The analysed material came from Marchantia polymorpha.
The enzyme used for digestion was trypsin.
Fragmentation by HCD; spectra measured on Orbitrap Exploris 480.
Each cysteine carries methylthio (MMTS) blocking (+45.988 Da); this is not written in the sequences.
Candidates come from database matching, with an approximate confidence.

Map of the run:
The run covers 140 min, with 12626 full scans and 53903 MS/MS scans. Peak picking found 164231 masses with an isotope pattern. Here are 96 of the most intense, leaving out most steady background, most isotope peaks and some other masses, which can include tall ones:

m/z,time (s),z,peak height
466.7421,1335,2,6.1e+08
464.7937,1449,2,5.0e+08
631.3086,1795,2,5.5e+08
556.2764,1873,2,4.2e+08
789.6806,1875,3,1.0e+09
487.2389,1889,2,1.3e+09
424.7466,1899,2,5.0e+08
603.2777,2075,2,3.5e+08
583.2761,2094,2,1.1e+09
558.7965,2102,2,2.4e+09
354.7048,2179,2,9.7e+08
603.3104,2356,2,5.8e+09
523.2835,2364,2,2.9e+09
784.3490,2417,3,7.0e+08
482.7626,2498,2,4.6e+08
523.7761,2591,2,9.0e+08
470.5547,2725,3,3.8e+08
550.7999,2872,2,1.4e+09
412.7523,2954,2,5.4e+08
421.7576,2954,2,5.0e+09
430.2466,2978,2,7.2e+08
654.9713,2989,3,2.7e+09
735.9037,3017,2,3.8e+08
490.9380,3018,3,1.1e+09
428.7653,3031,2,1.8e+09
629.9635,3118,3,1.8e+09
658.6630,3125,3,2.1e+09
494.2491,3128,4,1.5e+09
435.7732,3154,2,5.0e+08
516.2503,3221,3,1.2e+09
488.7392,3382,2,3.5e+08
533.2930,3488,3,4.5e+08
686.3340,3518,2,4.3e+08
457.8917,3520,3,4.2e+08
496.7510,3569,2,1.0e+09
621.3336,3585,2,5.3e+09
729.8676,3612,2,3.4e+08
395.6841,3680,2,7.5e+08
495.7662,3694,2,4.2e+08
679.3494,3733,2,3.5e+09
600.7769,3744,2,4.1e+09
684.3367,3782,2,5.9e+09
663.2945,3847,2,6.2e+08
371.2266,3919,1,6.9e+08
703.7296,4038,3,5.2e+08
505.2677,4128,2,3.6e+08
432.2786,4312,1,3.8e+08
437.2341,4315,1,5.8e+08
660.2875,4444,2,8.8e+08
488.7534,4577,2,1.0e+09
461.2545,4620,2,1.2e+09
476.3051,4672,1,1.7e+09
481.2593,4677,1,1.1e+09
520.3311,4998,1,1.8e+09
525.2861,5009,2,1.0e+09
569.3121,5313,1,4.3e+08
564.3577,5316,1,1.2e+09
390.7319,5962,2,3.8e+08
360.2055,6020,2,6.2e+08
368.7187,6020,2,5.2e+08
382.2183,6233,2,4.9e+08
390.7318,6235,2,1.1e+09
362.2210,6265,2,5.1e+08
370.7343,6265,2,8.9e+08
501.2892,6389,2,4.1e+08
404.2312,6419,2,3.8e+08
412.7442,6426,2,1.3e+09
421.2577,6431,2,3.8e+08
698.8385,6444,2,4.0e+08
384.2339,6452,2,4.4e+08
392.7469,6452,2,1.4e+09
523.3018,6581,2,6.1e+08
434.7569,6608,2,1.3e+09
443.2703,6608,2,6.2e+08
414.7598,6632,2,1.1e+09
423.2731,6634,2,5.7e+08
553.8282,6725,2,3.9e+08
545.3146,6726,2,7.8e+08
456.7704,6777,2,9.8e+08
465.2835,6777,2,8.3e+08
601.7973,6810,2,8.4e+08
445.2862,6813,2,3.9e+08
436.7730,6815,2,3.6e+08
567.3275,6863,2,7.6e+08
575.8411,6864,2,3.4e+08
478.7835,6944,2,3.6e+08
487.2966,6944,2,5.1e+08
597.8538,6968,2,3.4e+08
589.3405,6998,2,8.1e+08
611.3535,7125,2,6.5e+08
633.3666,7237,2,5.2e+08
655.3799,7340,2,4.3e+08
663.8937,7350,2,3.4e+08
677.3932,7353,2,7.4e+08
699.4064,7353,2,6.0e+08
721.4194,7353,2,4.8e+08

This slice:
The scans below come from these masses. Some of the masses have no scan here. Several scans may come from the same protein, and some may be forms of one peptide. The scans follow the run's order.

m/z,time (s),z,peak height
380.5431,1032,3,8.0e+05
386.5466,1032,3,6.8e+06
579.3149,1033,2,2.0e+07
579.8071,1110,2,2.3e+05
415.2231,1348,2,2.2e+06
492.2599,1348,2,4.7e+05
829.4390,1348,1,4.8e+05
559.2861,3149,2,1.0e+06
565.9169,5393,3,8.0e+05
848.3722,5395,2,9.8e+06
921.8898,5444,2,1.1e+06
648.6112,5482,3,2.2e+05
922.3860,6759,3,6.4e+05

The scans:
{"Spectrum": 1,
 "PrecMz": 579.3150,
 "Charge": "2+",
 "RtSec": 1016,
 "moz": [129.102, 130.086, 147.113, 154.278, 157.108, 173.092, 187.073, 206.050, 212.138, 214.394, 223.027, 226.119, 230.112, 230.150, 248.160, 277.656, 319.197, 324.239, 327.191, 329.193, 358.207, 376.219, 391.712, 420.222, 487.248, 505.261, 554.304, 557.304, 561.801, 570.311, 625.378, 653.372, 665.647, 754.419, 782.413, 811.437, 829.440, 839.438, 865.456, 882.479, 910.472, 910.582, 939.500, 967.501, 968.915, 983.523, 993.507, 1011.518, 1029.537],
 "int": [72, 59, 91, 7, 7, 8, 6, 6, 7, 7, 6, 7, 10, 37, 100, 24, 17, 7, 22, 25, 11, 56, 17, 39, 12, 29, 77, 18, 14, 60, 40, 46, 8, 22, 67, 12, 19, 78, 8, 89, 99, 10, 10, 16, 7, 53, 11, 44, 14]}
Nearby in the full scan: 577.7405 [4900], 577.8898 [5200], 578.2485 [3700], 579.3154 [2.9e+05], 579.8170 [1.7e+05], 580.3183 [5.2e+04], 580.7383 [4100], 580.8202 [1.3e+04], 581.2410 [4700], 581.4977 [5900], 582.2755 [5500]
Explained peaks: 248.160 -> y2; 910.472 -> b9; 147.113 -> y1; 882.479 -> a9; 839.438 -> b8; 554.304 -> b5; 129.102 -> y1-H2O; 782.413 -> b7; 570.311 -> p-H2O²⁺; 130.086 -> y1-NH3; 376.219 -> y4; 983.523 -> y10-H2O; 653.372 -> b6; 1011.518 -> b10; 625.378 -> a6; 420.222 -> b8²⁺; 230.150 -> y2-H2O; 505.261 -> y5; 329.193 -> b3; 277.656 -> b5²⁺; 327.191 -> b6²⁺; 754.419 -> a7; 829.440 -> y8; 391.712 -> b7²⁺; 319.197 -> y3; 487.248 -> y5-H2O; 811.437 -> y8-H2O; 993.507 -> b10-H2O; 358.207 -> y4-H2O; 230.112 -> internal GAT; 173.092 -> internal AT; 226.119 -> internal PQ; 187.073 -> internal EG
Ranked matches: {"RATPQVEGATK": "99%"}
Protein: Large ribosomal subunit protein uL4 C-terminal domain-containing protein (AXG93_2779s1090, A0A176W4M1)

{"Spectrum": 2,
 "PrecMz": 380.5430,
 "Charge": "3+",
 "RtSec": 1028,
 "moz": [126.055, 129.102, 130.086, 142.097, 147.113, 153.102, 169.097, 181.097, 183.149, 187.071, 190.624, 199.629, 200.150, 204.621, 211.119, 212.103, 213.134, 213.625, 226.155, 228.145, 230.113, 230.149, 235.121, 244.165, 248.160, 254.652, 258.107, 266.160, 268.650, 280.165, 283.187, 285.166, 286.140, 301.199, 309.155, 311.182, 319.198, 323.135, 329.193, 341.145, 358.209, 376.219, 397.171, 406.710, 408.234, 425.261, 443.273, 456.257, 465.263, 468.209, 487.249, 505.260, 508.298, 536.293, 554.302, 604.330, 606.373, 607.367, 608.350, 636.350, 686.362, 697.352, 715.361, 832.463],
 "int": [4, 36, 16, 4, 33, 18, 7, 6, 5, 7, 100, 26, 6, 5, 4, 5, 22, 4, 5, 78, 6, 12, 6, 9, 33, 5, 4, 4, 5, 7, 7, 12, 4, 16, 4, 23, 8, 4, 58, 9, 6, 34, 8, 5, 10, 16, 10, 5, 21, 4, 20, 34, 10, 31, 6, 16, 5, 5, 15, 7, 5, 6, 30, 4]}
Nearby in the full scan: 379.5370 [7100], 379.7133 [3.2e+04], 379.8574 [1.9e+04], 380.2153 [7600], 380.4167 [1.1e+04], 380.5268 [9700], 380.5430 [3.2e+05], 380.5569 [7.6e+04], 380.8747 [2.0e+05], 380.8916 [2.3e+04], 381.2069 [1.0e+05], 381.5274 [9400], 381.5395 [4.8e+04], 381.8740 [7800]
Explained peaks: none
Ranked matches: no peptide assigned

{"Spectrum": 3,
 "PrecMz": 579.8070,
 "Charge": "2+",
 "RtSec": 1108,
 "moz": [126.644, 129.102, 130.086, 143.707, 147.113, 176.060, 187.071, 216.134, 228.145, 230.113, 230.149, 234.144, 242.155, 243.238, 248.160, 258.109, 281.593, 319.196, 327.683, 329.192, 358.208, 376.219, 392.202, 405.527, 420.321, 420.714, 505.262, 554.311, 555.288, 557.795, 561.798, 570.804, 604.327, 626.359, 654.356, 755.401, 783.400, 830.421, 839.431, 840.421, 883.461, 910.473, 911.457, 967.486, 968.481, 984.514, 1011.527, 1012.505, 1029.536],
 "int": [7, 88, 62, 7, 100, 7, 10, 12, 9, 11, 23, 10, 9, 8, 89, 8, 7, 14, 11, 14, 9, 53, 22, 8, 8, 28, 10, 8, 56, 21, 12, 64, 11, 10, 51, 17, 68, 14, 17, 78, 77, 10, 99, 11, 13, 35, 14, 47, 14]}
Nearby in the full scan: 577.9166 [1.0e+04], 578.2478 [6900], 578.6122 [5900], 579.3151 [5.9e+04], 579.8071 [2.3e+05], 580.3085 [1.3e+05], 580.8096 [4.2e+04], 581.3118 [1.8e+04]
Relative to scan 1, this peptide measures about 0.98 Da heavier. Recurring here: scan 1's b3, y1, y2, y3, y4 and y5. Shifted by that mass, divided by the ion's charge: that scan's b5 to 555.288, b6 to 654.356, b6²⁺ to 327.683, b7 to 783.400, b7²⁺ to 392.202.
Explained peaks: 147.113 -> y1; 911.457 -> b9; 248.160 -> y2; 129.102 -> y1-H2O; 840.421 -> b8; 883.461 -> a9; 783.400 -> b7; 570.804 -> p-H2O²⁺; 130.086 -> y1-NH3; 555.288 -> b5; 376.219 -> y4; 654.356 -> b6; 1012.505 -> b10; 984.514 -> a10; 420.714 -> b8²⁺; 230.149 -> y2-H2O; 392.202 -> b7²⁺; 755.401 -> a7; 329.192 -> b3; 319.196 -> y3; 830.421 -> y8; 604.327 -> y6; 230.113 -> internal GAT; 327.683 -> b6²⁺; 626.359 -> a6; 187.071 -> internal EG; 505.262 -> y5; 358.208 -> y4-H2O; 228.145 -> b2; 258.109 -> internal EGA
Ranked matches: {"RATPQ[+0.9840]VEGATK": "98%"}
Protein: Large ribosomal subunit protein uL4 C-terminal domain-containing protein (AXG93_2779s1090, A0A176W4M1)

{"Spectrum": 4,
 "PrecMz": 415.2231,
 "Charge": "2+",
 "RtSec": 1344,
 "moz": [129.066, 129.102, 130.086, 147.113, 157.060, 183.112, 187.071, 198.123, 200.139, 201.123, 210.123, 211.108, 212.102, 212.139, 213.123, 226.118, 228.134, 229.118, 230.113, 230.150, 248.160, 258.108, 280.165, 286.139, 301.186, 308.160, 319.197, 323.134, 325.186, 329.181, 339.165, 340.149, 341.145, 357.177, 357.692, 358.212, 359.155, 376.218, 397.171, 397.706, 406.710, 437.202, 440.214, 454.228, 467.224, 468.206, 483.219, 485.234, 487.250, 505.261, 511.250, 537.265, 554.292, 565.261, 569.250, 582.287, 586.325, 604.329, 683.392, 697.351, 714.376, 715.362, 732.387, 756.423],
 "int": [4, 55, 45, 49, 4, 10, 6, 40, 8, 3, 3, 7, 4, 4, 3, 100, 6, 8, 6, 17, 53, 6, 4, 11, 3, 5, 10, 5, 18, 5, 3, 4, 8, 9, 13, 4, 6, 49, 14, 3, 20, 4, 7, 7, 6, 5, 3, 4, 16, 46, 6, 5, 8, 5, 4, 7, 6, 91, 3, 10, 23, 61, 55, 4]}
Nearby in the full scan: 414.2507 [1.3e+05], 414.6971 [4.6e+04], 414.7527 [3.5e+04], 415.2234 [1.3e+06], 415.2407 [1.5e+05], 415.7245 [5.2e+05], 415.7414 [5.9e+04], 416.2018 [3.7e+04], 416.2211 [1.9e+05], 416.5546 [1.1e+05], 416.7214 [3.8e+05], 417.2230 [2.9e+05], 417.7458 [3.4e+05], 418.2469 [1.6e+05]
Against scan 1, the neutral mass is about 328.18 Da lighter. Shared peaks include that scan's y1, y2, y3, y4 and y5. Moved by the same mass: that scan's b5 to 226.118 (b2 here), b6 to 325.186 (b3 here), b7 to 454.228 (b4 here), b8 to 511.250 (b5 here), b9 to 582.287 (b6 here).
Explained peaks: 226.118 -> b2; 604.329 -> y6; 715.362 -> y7-NH3; 129.102 -> y1-H2O; 732.387 -> y7; 248.160 -> y2; 147.113 -> y1; 376.218 -> y4; 505.261 -> y5; 130.086 -> y1-NH3; 198.123 -> a2; 714.376 -> y7-H2O; 406.710 -> p-NH3²⁺; 325.186 -> b3; 230.150 -> y2-H2O; 487.250 -> y5-H2O; 357.692 -> y7-H2O²⁺; 286.139 -> internal VEG; 319.197 -> y3; 357.177 -> internal QVE; 554.292 -> a6; 200.139 -> internal QV-CO; 229.118 -> internal VE; 454.228 -> b4; 582.287 -> b6; 211.108 -> internal VE-H2O; 511.250 -> b5; 187.071 -> internal EG; 359.155 -> internal EGAT; 228.134 -> internal QV; 230.113 -> internal GAT; 258.108 -> internal EGA; 308.160 -> b3-NH3; 565.261 -> b6-NH3; 437.202 -> b4-NH3; 358.212 -> y4-H2O; 129.066 -> internal GA; 212.102 -> internal GAT-H2O; 339.165 -> internal QVE-H2O; 201.123 -> internal VE-CO; 301.186 -> y3-H2O
Ranked matches: {"PQVEGATK": "99%"}
Protein: Large ribosomal subunit protein uL4 C-terminal domain-containing protein (AXG93_2779s1090, A0A176W4M1)

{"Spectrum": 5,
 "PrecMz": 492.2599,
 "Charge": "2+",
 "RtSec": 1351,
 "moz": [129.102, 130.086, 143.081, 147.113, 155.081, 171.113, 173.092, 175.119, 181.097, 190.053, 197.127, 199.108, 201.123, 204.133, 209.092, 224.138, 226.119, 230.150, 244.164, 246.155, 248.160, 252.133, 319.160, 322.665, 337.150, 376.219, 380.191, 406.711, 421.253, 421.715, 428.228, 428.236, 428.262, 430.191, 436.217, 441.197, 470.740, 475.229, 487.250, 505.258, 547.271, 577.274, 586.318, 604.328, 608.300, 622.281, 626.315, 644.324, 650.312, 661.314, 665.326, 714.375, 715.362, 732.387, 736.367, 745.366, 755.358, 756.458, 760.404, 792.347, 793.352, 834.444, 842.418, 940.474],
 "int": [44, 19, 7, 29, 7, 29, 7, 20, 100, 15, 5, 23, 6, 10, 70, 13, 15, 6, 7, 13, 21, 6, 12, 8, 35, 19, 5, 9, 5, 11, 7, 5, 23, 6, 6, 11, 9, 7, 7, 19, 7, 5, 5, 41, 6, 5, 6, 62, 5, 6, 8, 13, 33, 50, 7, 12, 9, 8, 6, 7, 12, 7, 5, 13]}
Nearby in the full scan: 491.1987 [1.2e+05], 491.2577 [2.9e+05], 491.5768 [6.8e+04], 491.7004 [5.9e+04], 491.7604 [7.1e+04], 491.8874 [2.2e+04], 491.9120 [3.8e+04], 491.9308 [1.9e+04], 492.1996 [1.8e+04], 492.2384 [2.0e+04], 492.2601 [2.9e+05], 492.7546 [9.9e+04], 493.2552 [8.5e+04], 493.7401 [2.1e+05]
Against scan 4, the neutral mass is about 154.07 Da heavier. The two peak together, so the shorter may have broken off the longer in the ion source. Shared peaks include that scan's y1, y2, y4, y5, y6 and y7. Shifted by that mass: scan 4's b2 to 380.191 (b4 here), b4 to 608.300 (b6 here), b5 to 665.326 (b7 here), b6 to 736.367 (b8 here).
Explained peaks: 732.387 -> y7; 129.102 -> y1-H2O; 604.328 -> y6; 715.362 -> y7-NH3; 147.113 -> y1; 248.160 -> y2; 130.086 -> y1-NH3; 376.219 -> y4; 505.258 -> y5; 714.375 -> y7-H2O; 224.138 -> a3; 406.711 -> y8-NH3²⁺; 665.326 -> b7; 155.081 -> b2; 487.250 -> y5-H2O; 736.367 -> b8; 608.300 -> b6; 230.150 -> y2-H2O; 252.133 -> b3; 380.191 -> b4; 586.318 -> y6-H2O
Ranked matches: {"AT[-18.0106]PQVEGATK": "75%"}
Protein: Large ribosomal subunit protein uL4 C-terminal domain-containing protein (AXG93_2779s1090, A0A176W4M1), if the peptide is right

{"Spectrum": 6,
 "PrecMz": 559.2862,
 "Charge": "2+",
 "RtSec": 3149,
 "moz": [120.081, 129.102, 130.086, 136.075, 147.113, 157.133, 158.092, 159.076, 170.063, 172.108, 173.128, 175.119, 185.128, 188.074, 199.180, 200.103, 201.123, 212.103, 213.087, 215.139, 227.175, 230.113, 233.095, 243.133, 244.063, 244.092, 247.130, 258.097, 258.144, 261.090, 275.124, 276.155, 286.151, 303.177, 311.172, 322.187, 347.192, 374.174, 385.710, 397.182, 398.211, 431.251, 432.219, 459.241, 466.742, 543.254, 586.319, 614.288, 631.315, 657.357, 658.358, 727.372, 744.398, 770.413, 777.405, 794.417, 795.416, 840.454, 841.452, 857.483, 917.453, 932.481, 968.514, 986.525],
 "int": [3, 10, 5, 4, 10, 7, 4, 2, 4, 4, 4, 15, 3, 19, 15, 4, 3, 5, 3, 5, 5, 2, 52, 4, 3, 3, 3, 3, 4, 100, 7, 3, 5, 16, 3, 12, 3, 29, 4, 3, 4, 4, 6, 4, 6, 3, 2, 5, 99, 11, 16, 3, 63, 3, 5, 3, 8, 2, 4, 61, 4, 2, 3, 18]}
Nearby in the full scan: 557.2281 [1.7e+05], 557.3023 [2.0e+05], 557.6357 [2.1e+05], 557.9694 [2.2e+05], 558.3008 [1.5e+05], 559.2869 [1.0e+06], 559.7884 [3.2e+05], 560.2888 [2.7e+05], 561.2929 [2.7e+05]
Explained peaks: 261.090 -> b2; 631.315 -> y5; 744.398 -> y6; 857.483 -> y7; 233.095 -> a2; 374.174 -> b3; 986.525 -> y8; 303.177 -> y2; 199.180 -> internal LI-CO; 175.119 -> y1; 157.133 -> internal IA-CO; 432.219 -> y3; 614.288 -> y5-NH3; 227.175 -> internal LI; 215.139 -> internal EL-CO; 286.151 -> y2-NH3; 172.108 -> internal AQ-CO; 243.133 -> internal EL; 200.103 -> internal AQ; 158.092 -> y1-NH3; 968.514 -> y8-H2O; 543.254 -> y4-NH3; 185.128 -> internal IA; 727.372 -> y6-NH3; 840.454 -> y7-NH3
Ranked matches: {"MELIAQEQR": "99%"}
Protein: Large ribosomal subunit protein uL4 C-terminal domain-containing protein (AXG93_2779s1090, A0A176W4M1)

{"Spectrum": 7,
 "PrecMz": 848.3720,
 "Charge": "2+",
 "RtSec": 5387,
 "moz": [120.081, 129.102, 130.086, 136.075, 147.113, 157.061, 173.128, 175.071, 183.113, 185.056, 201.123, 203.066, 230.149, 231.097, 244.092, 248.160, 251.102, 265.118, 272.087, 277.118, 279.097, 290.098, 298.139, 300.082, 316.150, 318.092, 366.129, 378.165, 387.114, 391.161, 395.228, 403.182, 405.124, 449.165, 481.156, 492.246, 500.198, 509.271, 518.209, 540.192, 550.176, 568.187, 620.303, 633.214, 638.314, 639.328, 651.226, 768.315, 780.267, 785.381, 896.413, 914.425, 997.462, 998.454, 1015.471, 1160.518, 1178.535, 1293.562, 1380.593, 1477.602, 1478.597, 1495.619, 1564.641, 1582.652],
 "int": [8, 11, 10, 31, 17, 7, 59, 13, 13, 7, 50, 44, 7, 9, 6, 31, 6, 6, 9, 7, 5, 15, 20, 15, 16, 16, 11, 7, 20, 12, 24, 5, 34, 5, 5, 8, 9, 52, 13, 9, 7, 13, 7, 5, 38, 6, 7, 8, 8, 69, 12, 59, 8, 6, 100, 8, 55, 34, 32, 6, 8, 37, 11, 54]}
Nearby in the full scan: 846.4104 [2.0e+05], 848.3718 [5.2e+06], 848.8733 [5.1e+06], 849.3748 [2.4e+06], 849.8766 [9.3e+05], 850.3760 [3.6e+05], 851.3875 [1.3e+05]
Explained peaks: 1015.471 -> y8; 785.381 -> y6; 173.128 -> a2; 914.425 -> y7; 1178.535 -> y9; 1582.652 -> y13; 509.271 -> y4; 201.123 -> b2; 203.066 -> internal SD; 638.314 -> y5; 1495.619 -> y12; 405.124 -> internal SDSD; 1293.562 -> y10; 1380.593 -> y11; 136.075 -> immonium Y; 248.160 -> y2; 395.228 -> y3; 298.139 -> b3-H2O; 147.113 -> y1; 316.150 -> b3; 318.092 -> internal DSD; 300.082 -> internal DSD-H2O; 290.098 -> internal SDS; 183.113 -> b2-H2O; 175.071 -> internal SD-CO; 518.209 -> b5; 391.161 -> internal FEN; 896.413 -> y7-H2O; 1564.641 -> y13-H2O; 366.129 -> internal SDY; 129.102 -> y1-H2O; 130.086 -> y1-NH3; 272.087 -> internal SDS-H2O; 500.198 -> b5-H2O; 231.097 -> internal TE; 997.462 -> y8-H2O; 120.081 -> immonium F; 492.246 -> y4-NH3; 1160.518 -> y9-H2O; 1478.597 -> y12-NH3; 620.303 -> y5-H2O; 185.056 -> internal SD-H2O; 277.118 -> internal EF; 378.165 -> internal TEF; 230.149 -> y2-H2O; 251.102 -> internal DY-CO; 998.454 -> y8-NH3; 265.118 -> internal YT; 244.092 -> internal EN; 1477.602 -> y12-H2O; 279.097 -> internal DY; 481.156 -> internal DSDY; 403.182 -> b4
Ranked matches: {"ISDSDYTEFENFTK": "99%"}
Protein: Large ribosomal subunit protein uL4 C-terminal domain-containing protein (AXG93_2779s1090, A0A176W4M1)

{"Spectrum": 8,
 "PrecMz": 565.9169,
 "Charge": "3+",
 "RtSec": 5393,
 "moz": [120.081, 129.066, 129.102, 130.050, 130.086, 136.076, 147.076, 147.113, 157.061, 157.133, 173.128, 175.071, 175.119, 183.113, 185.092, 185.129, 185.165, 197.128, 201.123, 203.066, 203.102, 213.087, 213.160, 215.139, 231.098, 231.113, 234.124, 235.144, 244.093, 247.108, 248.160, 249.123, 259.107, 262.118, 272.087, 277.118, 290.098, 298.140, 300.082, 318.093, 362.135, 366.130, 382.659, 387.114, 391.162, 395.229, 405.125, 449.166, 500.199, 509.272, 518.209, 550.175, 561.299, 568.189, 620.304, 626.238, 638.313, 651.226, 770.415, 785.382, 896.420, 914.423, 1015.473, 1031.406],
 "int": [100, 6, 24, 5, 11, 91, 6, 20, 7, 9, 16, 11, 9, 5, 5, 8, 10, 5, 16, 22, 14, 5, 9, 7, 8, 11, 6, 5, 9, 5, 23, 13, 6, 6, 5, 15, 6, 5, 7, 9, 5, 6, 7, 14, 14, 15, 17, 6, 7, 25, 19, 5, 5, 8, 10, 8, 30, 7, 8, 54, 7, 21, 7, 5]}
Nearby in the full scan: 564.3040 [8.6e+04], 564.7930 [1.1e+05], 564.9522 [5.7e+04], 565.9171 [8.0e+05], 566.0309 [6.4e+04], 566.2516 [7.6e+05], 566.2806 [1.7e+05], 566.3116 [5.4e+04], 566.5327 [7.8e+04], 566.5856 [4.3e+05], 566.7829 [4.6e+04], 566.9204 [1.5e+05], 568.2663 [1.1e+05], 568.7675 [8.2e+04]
Same neutral mass as scan 7, in a different charge state and at about the same time. Recurring here: that scan's y1, y2, y3, y4, y5, y6, y7 and y8.
Explained peaks: 120.081 -> immonium F; 136.076 -> immonium Y; 785.382 -> y6; 638.313 -> y5; 509.272 -> y4; 129.102 -> y1-H2O; 248.160 -> y2; 203.066 -> internal SD; 914.423 -> y7; 147.113 -> y1; 518.209 -> b5; 405.125 -> internal SDSD; 201.123 -> b2; 173.128 -> a2; 395.229 -> y3; 277.118 -> internal EF; 391.162 -> internal FEN; 203.102 -> internal TE-CO; 249.123 -> internal FT; 130.086 -> y1-NH3; 175.071 -> internal SD-CO; 231.113 -> internal FT-H2O; 620.304 -> y5-H2O; 244.093 -> internal EN; 318.093 -> internal DSD; 231.098 -> internal TE; 1015.473 -> y8; 896.420 -> y7-H2O; 500.199 -> b5-H2O; 300.082 -> internal DSD-H2O; 290.098 -> internal SDS; 234.124 -> internal NF-CO; 366.130 -> internal SDY; 259.107 -> internal EF-H2O; 262.118 -> internal NF; 183.113 -> b2-H2O; 272.087 -> internal SDS-H2O; 213.087 -> internal TE-H2O; 298.140 -> b3-H2O
Ranked matches: {"ISDSDYTEFENFTK": "99%"}
Protein: Large ribosomal subunit protein uL4 C-terminal domain-containing protein (AXG93_2779s1090, A0A176W4M1)

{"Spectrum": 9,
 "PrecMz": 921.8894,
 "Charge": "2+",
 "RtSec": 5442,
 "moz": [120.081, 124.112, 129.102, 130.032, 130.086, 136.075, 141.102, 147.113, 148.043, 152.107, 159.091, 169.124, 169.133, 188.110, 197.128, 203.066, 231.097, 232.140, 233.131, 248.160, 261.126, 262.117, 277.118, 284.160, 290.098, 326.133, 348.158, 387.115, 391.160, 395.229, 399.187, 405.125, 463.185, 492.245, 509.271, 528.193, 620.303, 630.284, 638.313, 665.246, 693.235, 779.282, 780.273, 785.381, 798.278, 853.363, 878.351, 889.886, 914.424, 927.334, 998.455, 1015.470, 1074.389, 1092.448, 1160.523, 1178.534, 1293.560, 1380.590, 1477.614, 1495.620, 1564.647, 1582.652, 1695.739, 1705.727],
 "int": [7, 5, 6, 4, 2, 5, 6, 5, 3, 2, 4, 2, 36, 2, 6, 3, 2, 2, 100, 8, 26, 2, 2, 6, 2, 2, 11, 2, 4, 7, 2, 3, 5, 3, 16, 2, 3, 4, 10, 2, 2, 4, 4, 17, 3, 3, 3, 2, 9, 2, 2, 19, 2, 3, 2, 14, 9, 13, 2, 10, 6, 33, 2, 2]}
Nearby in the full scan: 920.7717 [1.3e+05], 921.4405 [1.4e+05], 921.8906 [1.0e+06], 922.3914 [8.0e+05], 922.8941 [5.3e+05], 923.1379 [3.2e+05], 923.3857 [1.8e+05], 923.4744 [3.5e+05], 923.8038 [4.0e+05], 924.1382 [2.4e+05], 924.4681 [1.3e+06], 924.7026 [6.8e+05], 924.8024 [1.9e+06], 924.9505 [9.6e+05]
Compared with scan 7, this peptide measures about 147.03 Da heavier. Shared peaks include scan 7's y6, y7, y8, y9, y10, y11, y12 and y13. Shifted by that mass: scan 7's b2 to 348.158 (b3 here), b3 to 463.185 (b4 here), b5 to 665.246 (b6 here).
Explained peaks: 233.131 -> a2; 1582.652 -> y13; 261.126 -> b2; 1015.470 -> y8; 785.381 -> y6; 509.271 -> y4; 1178.534 -> y9; 1380.590 -> y11; 348.158 -> b3; 638.313 -> y5; 1495.620 -> y12; 914.424 -> y7; 1293.560 -> y10; 248.160 -> y2; 395.229 -> y3; 120.081 -> immonium F; 129.102 -> y1-H2O; 197.128 -> b2-CH4SO; 1564.647 -> y13-H2O; 284.160 -> b3-CH4SO; 147.113 -> y1; 136.075 -> immonium Y; 463.185 -> b4; 391.160 -> internal FEN; 203.066 -> internal SD; 405.125 -> internal SDSD; 620.303 -> y5-H2O; 492.245 -> y4-NH3; 130.086 -> y1-NH3; 665.246 -> b6; 290.098 -> internal SDS; 1695.739 -> y14; 1160.523 -> y9-H2O; 1477.614 -> y12-H2O; 399.187 -> b4-CH4SO; 231.097 -> internal TE; 889.886 -> p-CH4SO²⁺; 277.118 -> internal EF; 262.117 -> internal NF
Ranked matches: {"M[+15.9949]ISDSDYTEFENFTK": "99%"}
Protein: Large ribosomal subunit protein uL4 C-terminal domain-containing protein (AXG93_2779s1090, A0A176W4M1)

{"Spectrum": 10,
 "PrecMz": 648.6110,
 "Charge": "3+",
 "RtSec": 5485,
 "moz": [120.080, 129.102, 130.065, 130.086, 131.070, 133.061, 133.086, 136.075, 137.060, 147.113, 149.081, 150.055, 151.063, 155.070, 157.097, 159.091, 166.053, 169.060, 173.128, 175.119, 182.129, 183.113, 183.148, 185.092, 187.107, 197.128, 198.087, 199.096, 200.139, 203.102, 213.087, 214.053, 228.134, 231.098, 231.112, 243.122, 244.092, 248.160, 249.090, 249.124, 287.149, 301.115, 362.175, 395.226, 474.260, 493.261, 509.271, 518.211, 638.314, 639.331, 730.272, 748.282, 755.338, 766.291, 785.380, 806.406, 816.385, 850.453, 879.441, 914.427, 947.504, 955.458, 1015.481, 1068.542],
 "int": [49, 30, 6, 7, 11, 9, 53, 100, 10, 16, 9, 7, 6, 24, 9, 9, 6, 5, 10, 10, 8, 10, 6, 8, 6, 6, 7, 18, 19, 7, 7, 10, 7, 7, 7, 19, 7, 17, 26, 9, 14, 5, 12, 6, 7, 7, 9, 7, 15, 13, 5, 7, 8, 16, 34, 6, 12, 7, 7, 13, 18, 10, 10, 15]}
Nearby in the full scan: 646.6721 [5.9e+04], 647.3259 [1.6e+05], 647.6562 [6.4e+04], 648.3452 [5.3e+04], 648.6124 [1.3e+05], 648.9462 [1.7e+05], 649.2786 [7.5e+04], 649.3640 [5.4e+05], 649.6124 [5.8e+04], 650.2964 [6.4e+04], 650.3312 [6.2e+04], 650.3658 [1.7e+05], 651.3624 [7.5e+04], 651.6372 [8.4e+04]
Relative to scan 9, the neutral mass is about 101.05 Da heavier. Recurring here: scan 9's y1, y2, y3, y4, y5, y6, y7 and y8. Moved by the same mass: scan 9's b2 to 362.175 (b3 here), b6 to 766.291 (b7 here).
Explained peaks: 136.075 -> immonium Y; 120.080 -> immonium F; 785.380 -> y6; 129.102 -> y1-H2O; 249.090 -> b2; 248.160 -> y2; 147.113 -> y1; 766.291 -> b7; 638.314 -> y5; 914.427 -> y7; 362.175 -> b3; 1015.481 -> y8; 509.271 -> y4; 185.092 -> b2-CH4SO; 748.282 -> b7-H2O; 130.086 -> y1-NH3; 395.226 -> y3
Ranked matches: {"TM[+15.9949]ISDSDYTEFENFTK": "99%"}
Protein: Large ribosomal subunit protein uL4 C-terminal domain-containing protein (AXG93_2779s1090, A0A176W4M1)

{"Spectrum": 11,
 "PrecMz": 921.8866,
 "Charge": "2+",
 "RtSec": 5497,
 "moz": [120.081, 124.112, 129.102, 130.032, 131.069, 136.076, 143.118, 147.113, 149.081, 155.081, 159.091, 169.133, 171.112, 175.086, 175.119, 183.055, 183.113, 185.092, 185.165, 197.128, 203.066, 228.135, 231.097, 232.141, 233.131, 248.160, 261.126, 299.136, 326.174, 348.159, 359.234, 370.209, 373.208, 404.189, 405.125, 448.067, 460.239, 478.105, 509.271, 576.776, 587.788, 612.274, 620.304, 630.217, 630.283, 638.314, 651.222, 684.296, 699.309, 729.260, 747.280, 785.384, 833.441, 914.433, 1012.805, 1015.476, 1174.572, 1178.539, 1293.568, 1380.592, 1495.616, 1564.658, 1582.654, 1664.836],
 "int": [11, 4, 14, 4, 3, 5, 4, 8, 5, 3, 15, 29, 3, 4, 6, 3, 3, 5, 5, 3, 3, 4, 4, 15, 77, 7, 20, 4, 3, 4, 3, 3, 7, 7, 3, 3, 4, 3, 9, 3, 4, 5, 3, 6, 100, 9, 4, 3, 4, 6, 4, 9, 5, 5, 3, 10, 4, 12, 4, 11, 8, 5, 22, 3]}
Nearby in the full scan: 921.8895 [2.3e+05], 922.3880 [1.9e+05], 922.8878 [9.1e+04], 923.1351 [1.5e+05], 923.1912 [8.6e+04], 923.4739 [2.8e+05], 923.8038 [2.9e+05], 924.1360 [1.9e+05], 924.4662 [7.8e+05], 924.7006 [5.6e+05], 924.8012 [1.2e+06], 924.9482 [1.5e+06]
Same precursor as scan 9. The peaks in common include scan 9's y6, y7, y8, y9, y10, y11, y12 and y13.
Explained peaks: 233.131 -> a2; 1582.654 -> y13; 261.126 -> b2; 129.102 -> y1-H2O; 1178.539 -> y9; 120.081 -> immonium F; 1380.592 -> y11; 1015.476 -> y8; 638.314 -> y5; 509.271 -> y4; 785.384 -> y6; 1495.616 -> y12; 147.113 -> y1; 248.160 -> y2; 136.076 -> immonium Y; 914.433 -> y7; 1564.658 -> y13-H2O; 348.159 -> b3; 1293.568 -> y10; 231.097 -> internal TE; 197.128 -> b2-CH4SO; 405.125 -> internal SDSD; 620.304 -> y5-H2O; 203.066 -> internal SD
Ranked matches: {"M[+15.9949]ISDSDYTEFENFTK": "99%"}
Protein: Large ribosomal subunit protein uL4 C-terminal domain-containing protein (AXG93_2779s1090, A0A176W4M1)

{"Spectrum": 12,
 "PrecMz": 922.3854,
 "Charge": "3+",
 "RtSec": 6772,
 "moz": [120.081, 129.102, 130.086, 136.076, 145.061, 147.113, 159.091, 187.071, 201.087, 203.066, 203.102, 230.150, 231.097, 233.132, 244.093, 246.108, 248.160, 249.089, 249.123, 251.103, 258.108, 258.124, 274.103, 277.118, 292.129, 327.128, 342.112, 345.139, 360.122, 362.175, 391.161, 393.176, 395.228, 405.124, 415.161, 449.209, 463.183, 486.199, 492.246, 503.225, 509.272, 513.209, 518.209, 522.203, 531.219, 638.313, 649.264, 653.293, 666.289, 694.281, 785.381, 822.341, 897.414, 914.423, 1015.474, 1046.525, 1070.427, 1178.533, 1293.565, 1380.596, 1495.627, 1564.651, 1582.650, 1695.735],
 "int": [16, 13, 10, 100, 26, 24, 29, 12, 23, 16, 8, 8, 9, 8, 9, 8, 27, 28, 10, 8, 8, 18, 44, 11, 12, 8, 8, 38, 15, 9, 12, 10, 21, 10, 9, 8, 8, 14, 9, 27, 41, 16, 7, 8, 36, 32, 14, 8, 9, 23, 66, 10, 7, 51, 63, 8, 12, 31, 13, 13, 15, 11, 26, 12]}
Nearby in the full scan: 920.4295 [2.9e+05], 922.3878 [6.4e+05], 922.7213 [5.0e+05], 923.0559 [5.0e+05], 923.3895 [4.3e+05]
Compared with scan 10, the neutral mass is about 821.32 Da heavier. Shared peaks include that scan's y1, y2, y3, y4, y5, y6, y7 and y8. Shifted by that mass: that scan's b2 to 1070.427 (b9 here).
Explained peaks: 136.076 -> immonium Y; 785.381 -> y6; 1015.474 -> y8; 914.423 -> y7; 274.103 -> b3; 509.272 -> y4; 345.139 -> b4; 531.219 -> b5; 638.313 -> y5; 1178.533 -> y9; 159.091 -> immonium W; 249.089 -> internal TM[+15.9949]; 248.160 -> y2; 503.225 -> a5; 1582.650 -> y13; 145.061 -> b2; 147.113 -> y1; 694.281 -> b6; 201.087 -> internal EA; 395.228 -> y3; 258.124 -> internal AW; 203.066 -> internal SD; 513.209 -> b5-H2O; 120.081 -> immonium F; 1495.627 -> y12; 1380.596 -> y11; 129.102 -> y1-H2O; 1293.565 -> y10; 1070.427 -> b9; 292.129 -> internal YQ; 391.161 -> internal FEN; 187.071 -> internal GE; 1695.735 -> y14; 1564.651 -> y13-H2O; 277.118 -> internal EF; 130.086 -> y1-NH3; 393.176 -> internal YQT; 405.124 -> internal SDSD; 822.341 -> b7; 249.123 -> internal FT; 244.093 -> internal EN; 231.097 -> internal TE; 362.175 -> internal TM[+15.9949]I; 492.246 -> y4-NH3; 666.289 -> a6; 258.108 -> internal GEA; 246.108 -> a3; 449.209 -> internal TM[+15.9949]IS; 463.183 -> internal M[+15.9949]ISD; 327.128 -> b4-H2O; 203.102 -> internal TE-CO; 230.150 -> y2-H2O
Ranked matches: {"SGEAWYQTM[+15.9949]ISDSDYTEFENFTK": "99%"}
Protein: Large ribosomal subunit protein uL4 C-terminal domain-containing protein (AXG93_2779s1090, A0A176W4M1)

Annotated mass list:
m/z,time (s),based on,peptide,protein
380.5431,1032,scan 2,unlabelled,-
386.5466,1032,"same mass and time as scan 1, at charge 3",RATPQVEGATK,Large ribosomal subunit protein uL4 C-terminal domain-containing protein (A0A176W4M1)
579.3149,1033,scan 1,RATPQVEGATK,Large ribosomal subunit protein uL4 C-terminal domain-containing protein (A0A176W4M1)
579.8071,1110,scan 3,RATPQ[+0.9840]VEGATK,Large ribosomal subunit protein uL4 C-terminal domain-containing protein (A0A176W4M1)
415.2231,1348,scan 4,PQVEGATK,Large ribosomal subunit protein uL4 C-terminal domain-containing protein (A0A176W4M1)
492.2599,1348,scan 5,AT[-18.0106]PQVEGATK (uncertain),"Large ribosomal subunit protein uL4 C-terminal domain-containing protein (A0A176W4M1), if the peptide is right"
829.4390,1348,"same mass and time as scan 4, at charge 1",PQVEGATK,Large ribosomal subunit protein uL4 C-terminal domain-containing protein (A0A176W4M1)
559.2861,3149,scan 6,MELIAQEQR,Large ribosomal subunit protein uL4 C-terminal domain-containing protein (A0A176W4M1)
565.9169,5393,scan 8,ISDSDYTEFENFTK,Large ribosomal subunit protein uL4 C-terminal domain-containing protein (A0A176W4M1)
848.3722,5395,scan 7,ISDSDYTEFENFTK,Large ribosomal subunit protein uL4 C-terminal domain-containing protein (A0A176W4M1)
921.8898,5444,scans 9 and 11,M[+15.9949]ISDSDYTEFENFTK,Large ribosomal subunit protein uL4 C-terminal domain-containing protein (A0A176W4M1)
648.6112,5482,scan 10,TM[+15.9949]ISDSDYTEFENFTK,Large ribosomal subunit protein uL4 C-terminal domain-containing protein (A0A176W4M1)
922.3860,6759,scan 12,SGEAWYQTM[+15.9949]ISDSDYTEFENFTK,Large ribosomal subunit protein uL4 C-terminal domain-containing protein (A0A176W4M1)

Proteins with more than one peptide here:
- Scans 1, 3, 4, 6, 7, 8, 9, 10, 11 and 12: 7 peptides of Large ribosomal subunit protein uL4 C-terminal domain-containing protein (AXG93_2779s1090, A0A176W4M1). These scans cover residues 340-348, 360-370 and 376-398 of its 404 residues. Scan 5 may belong here too.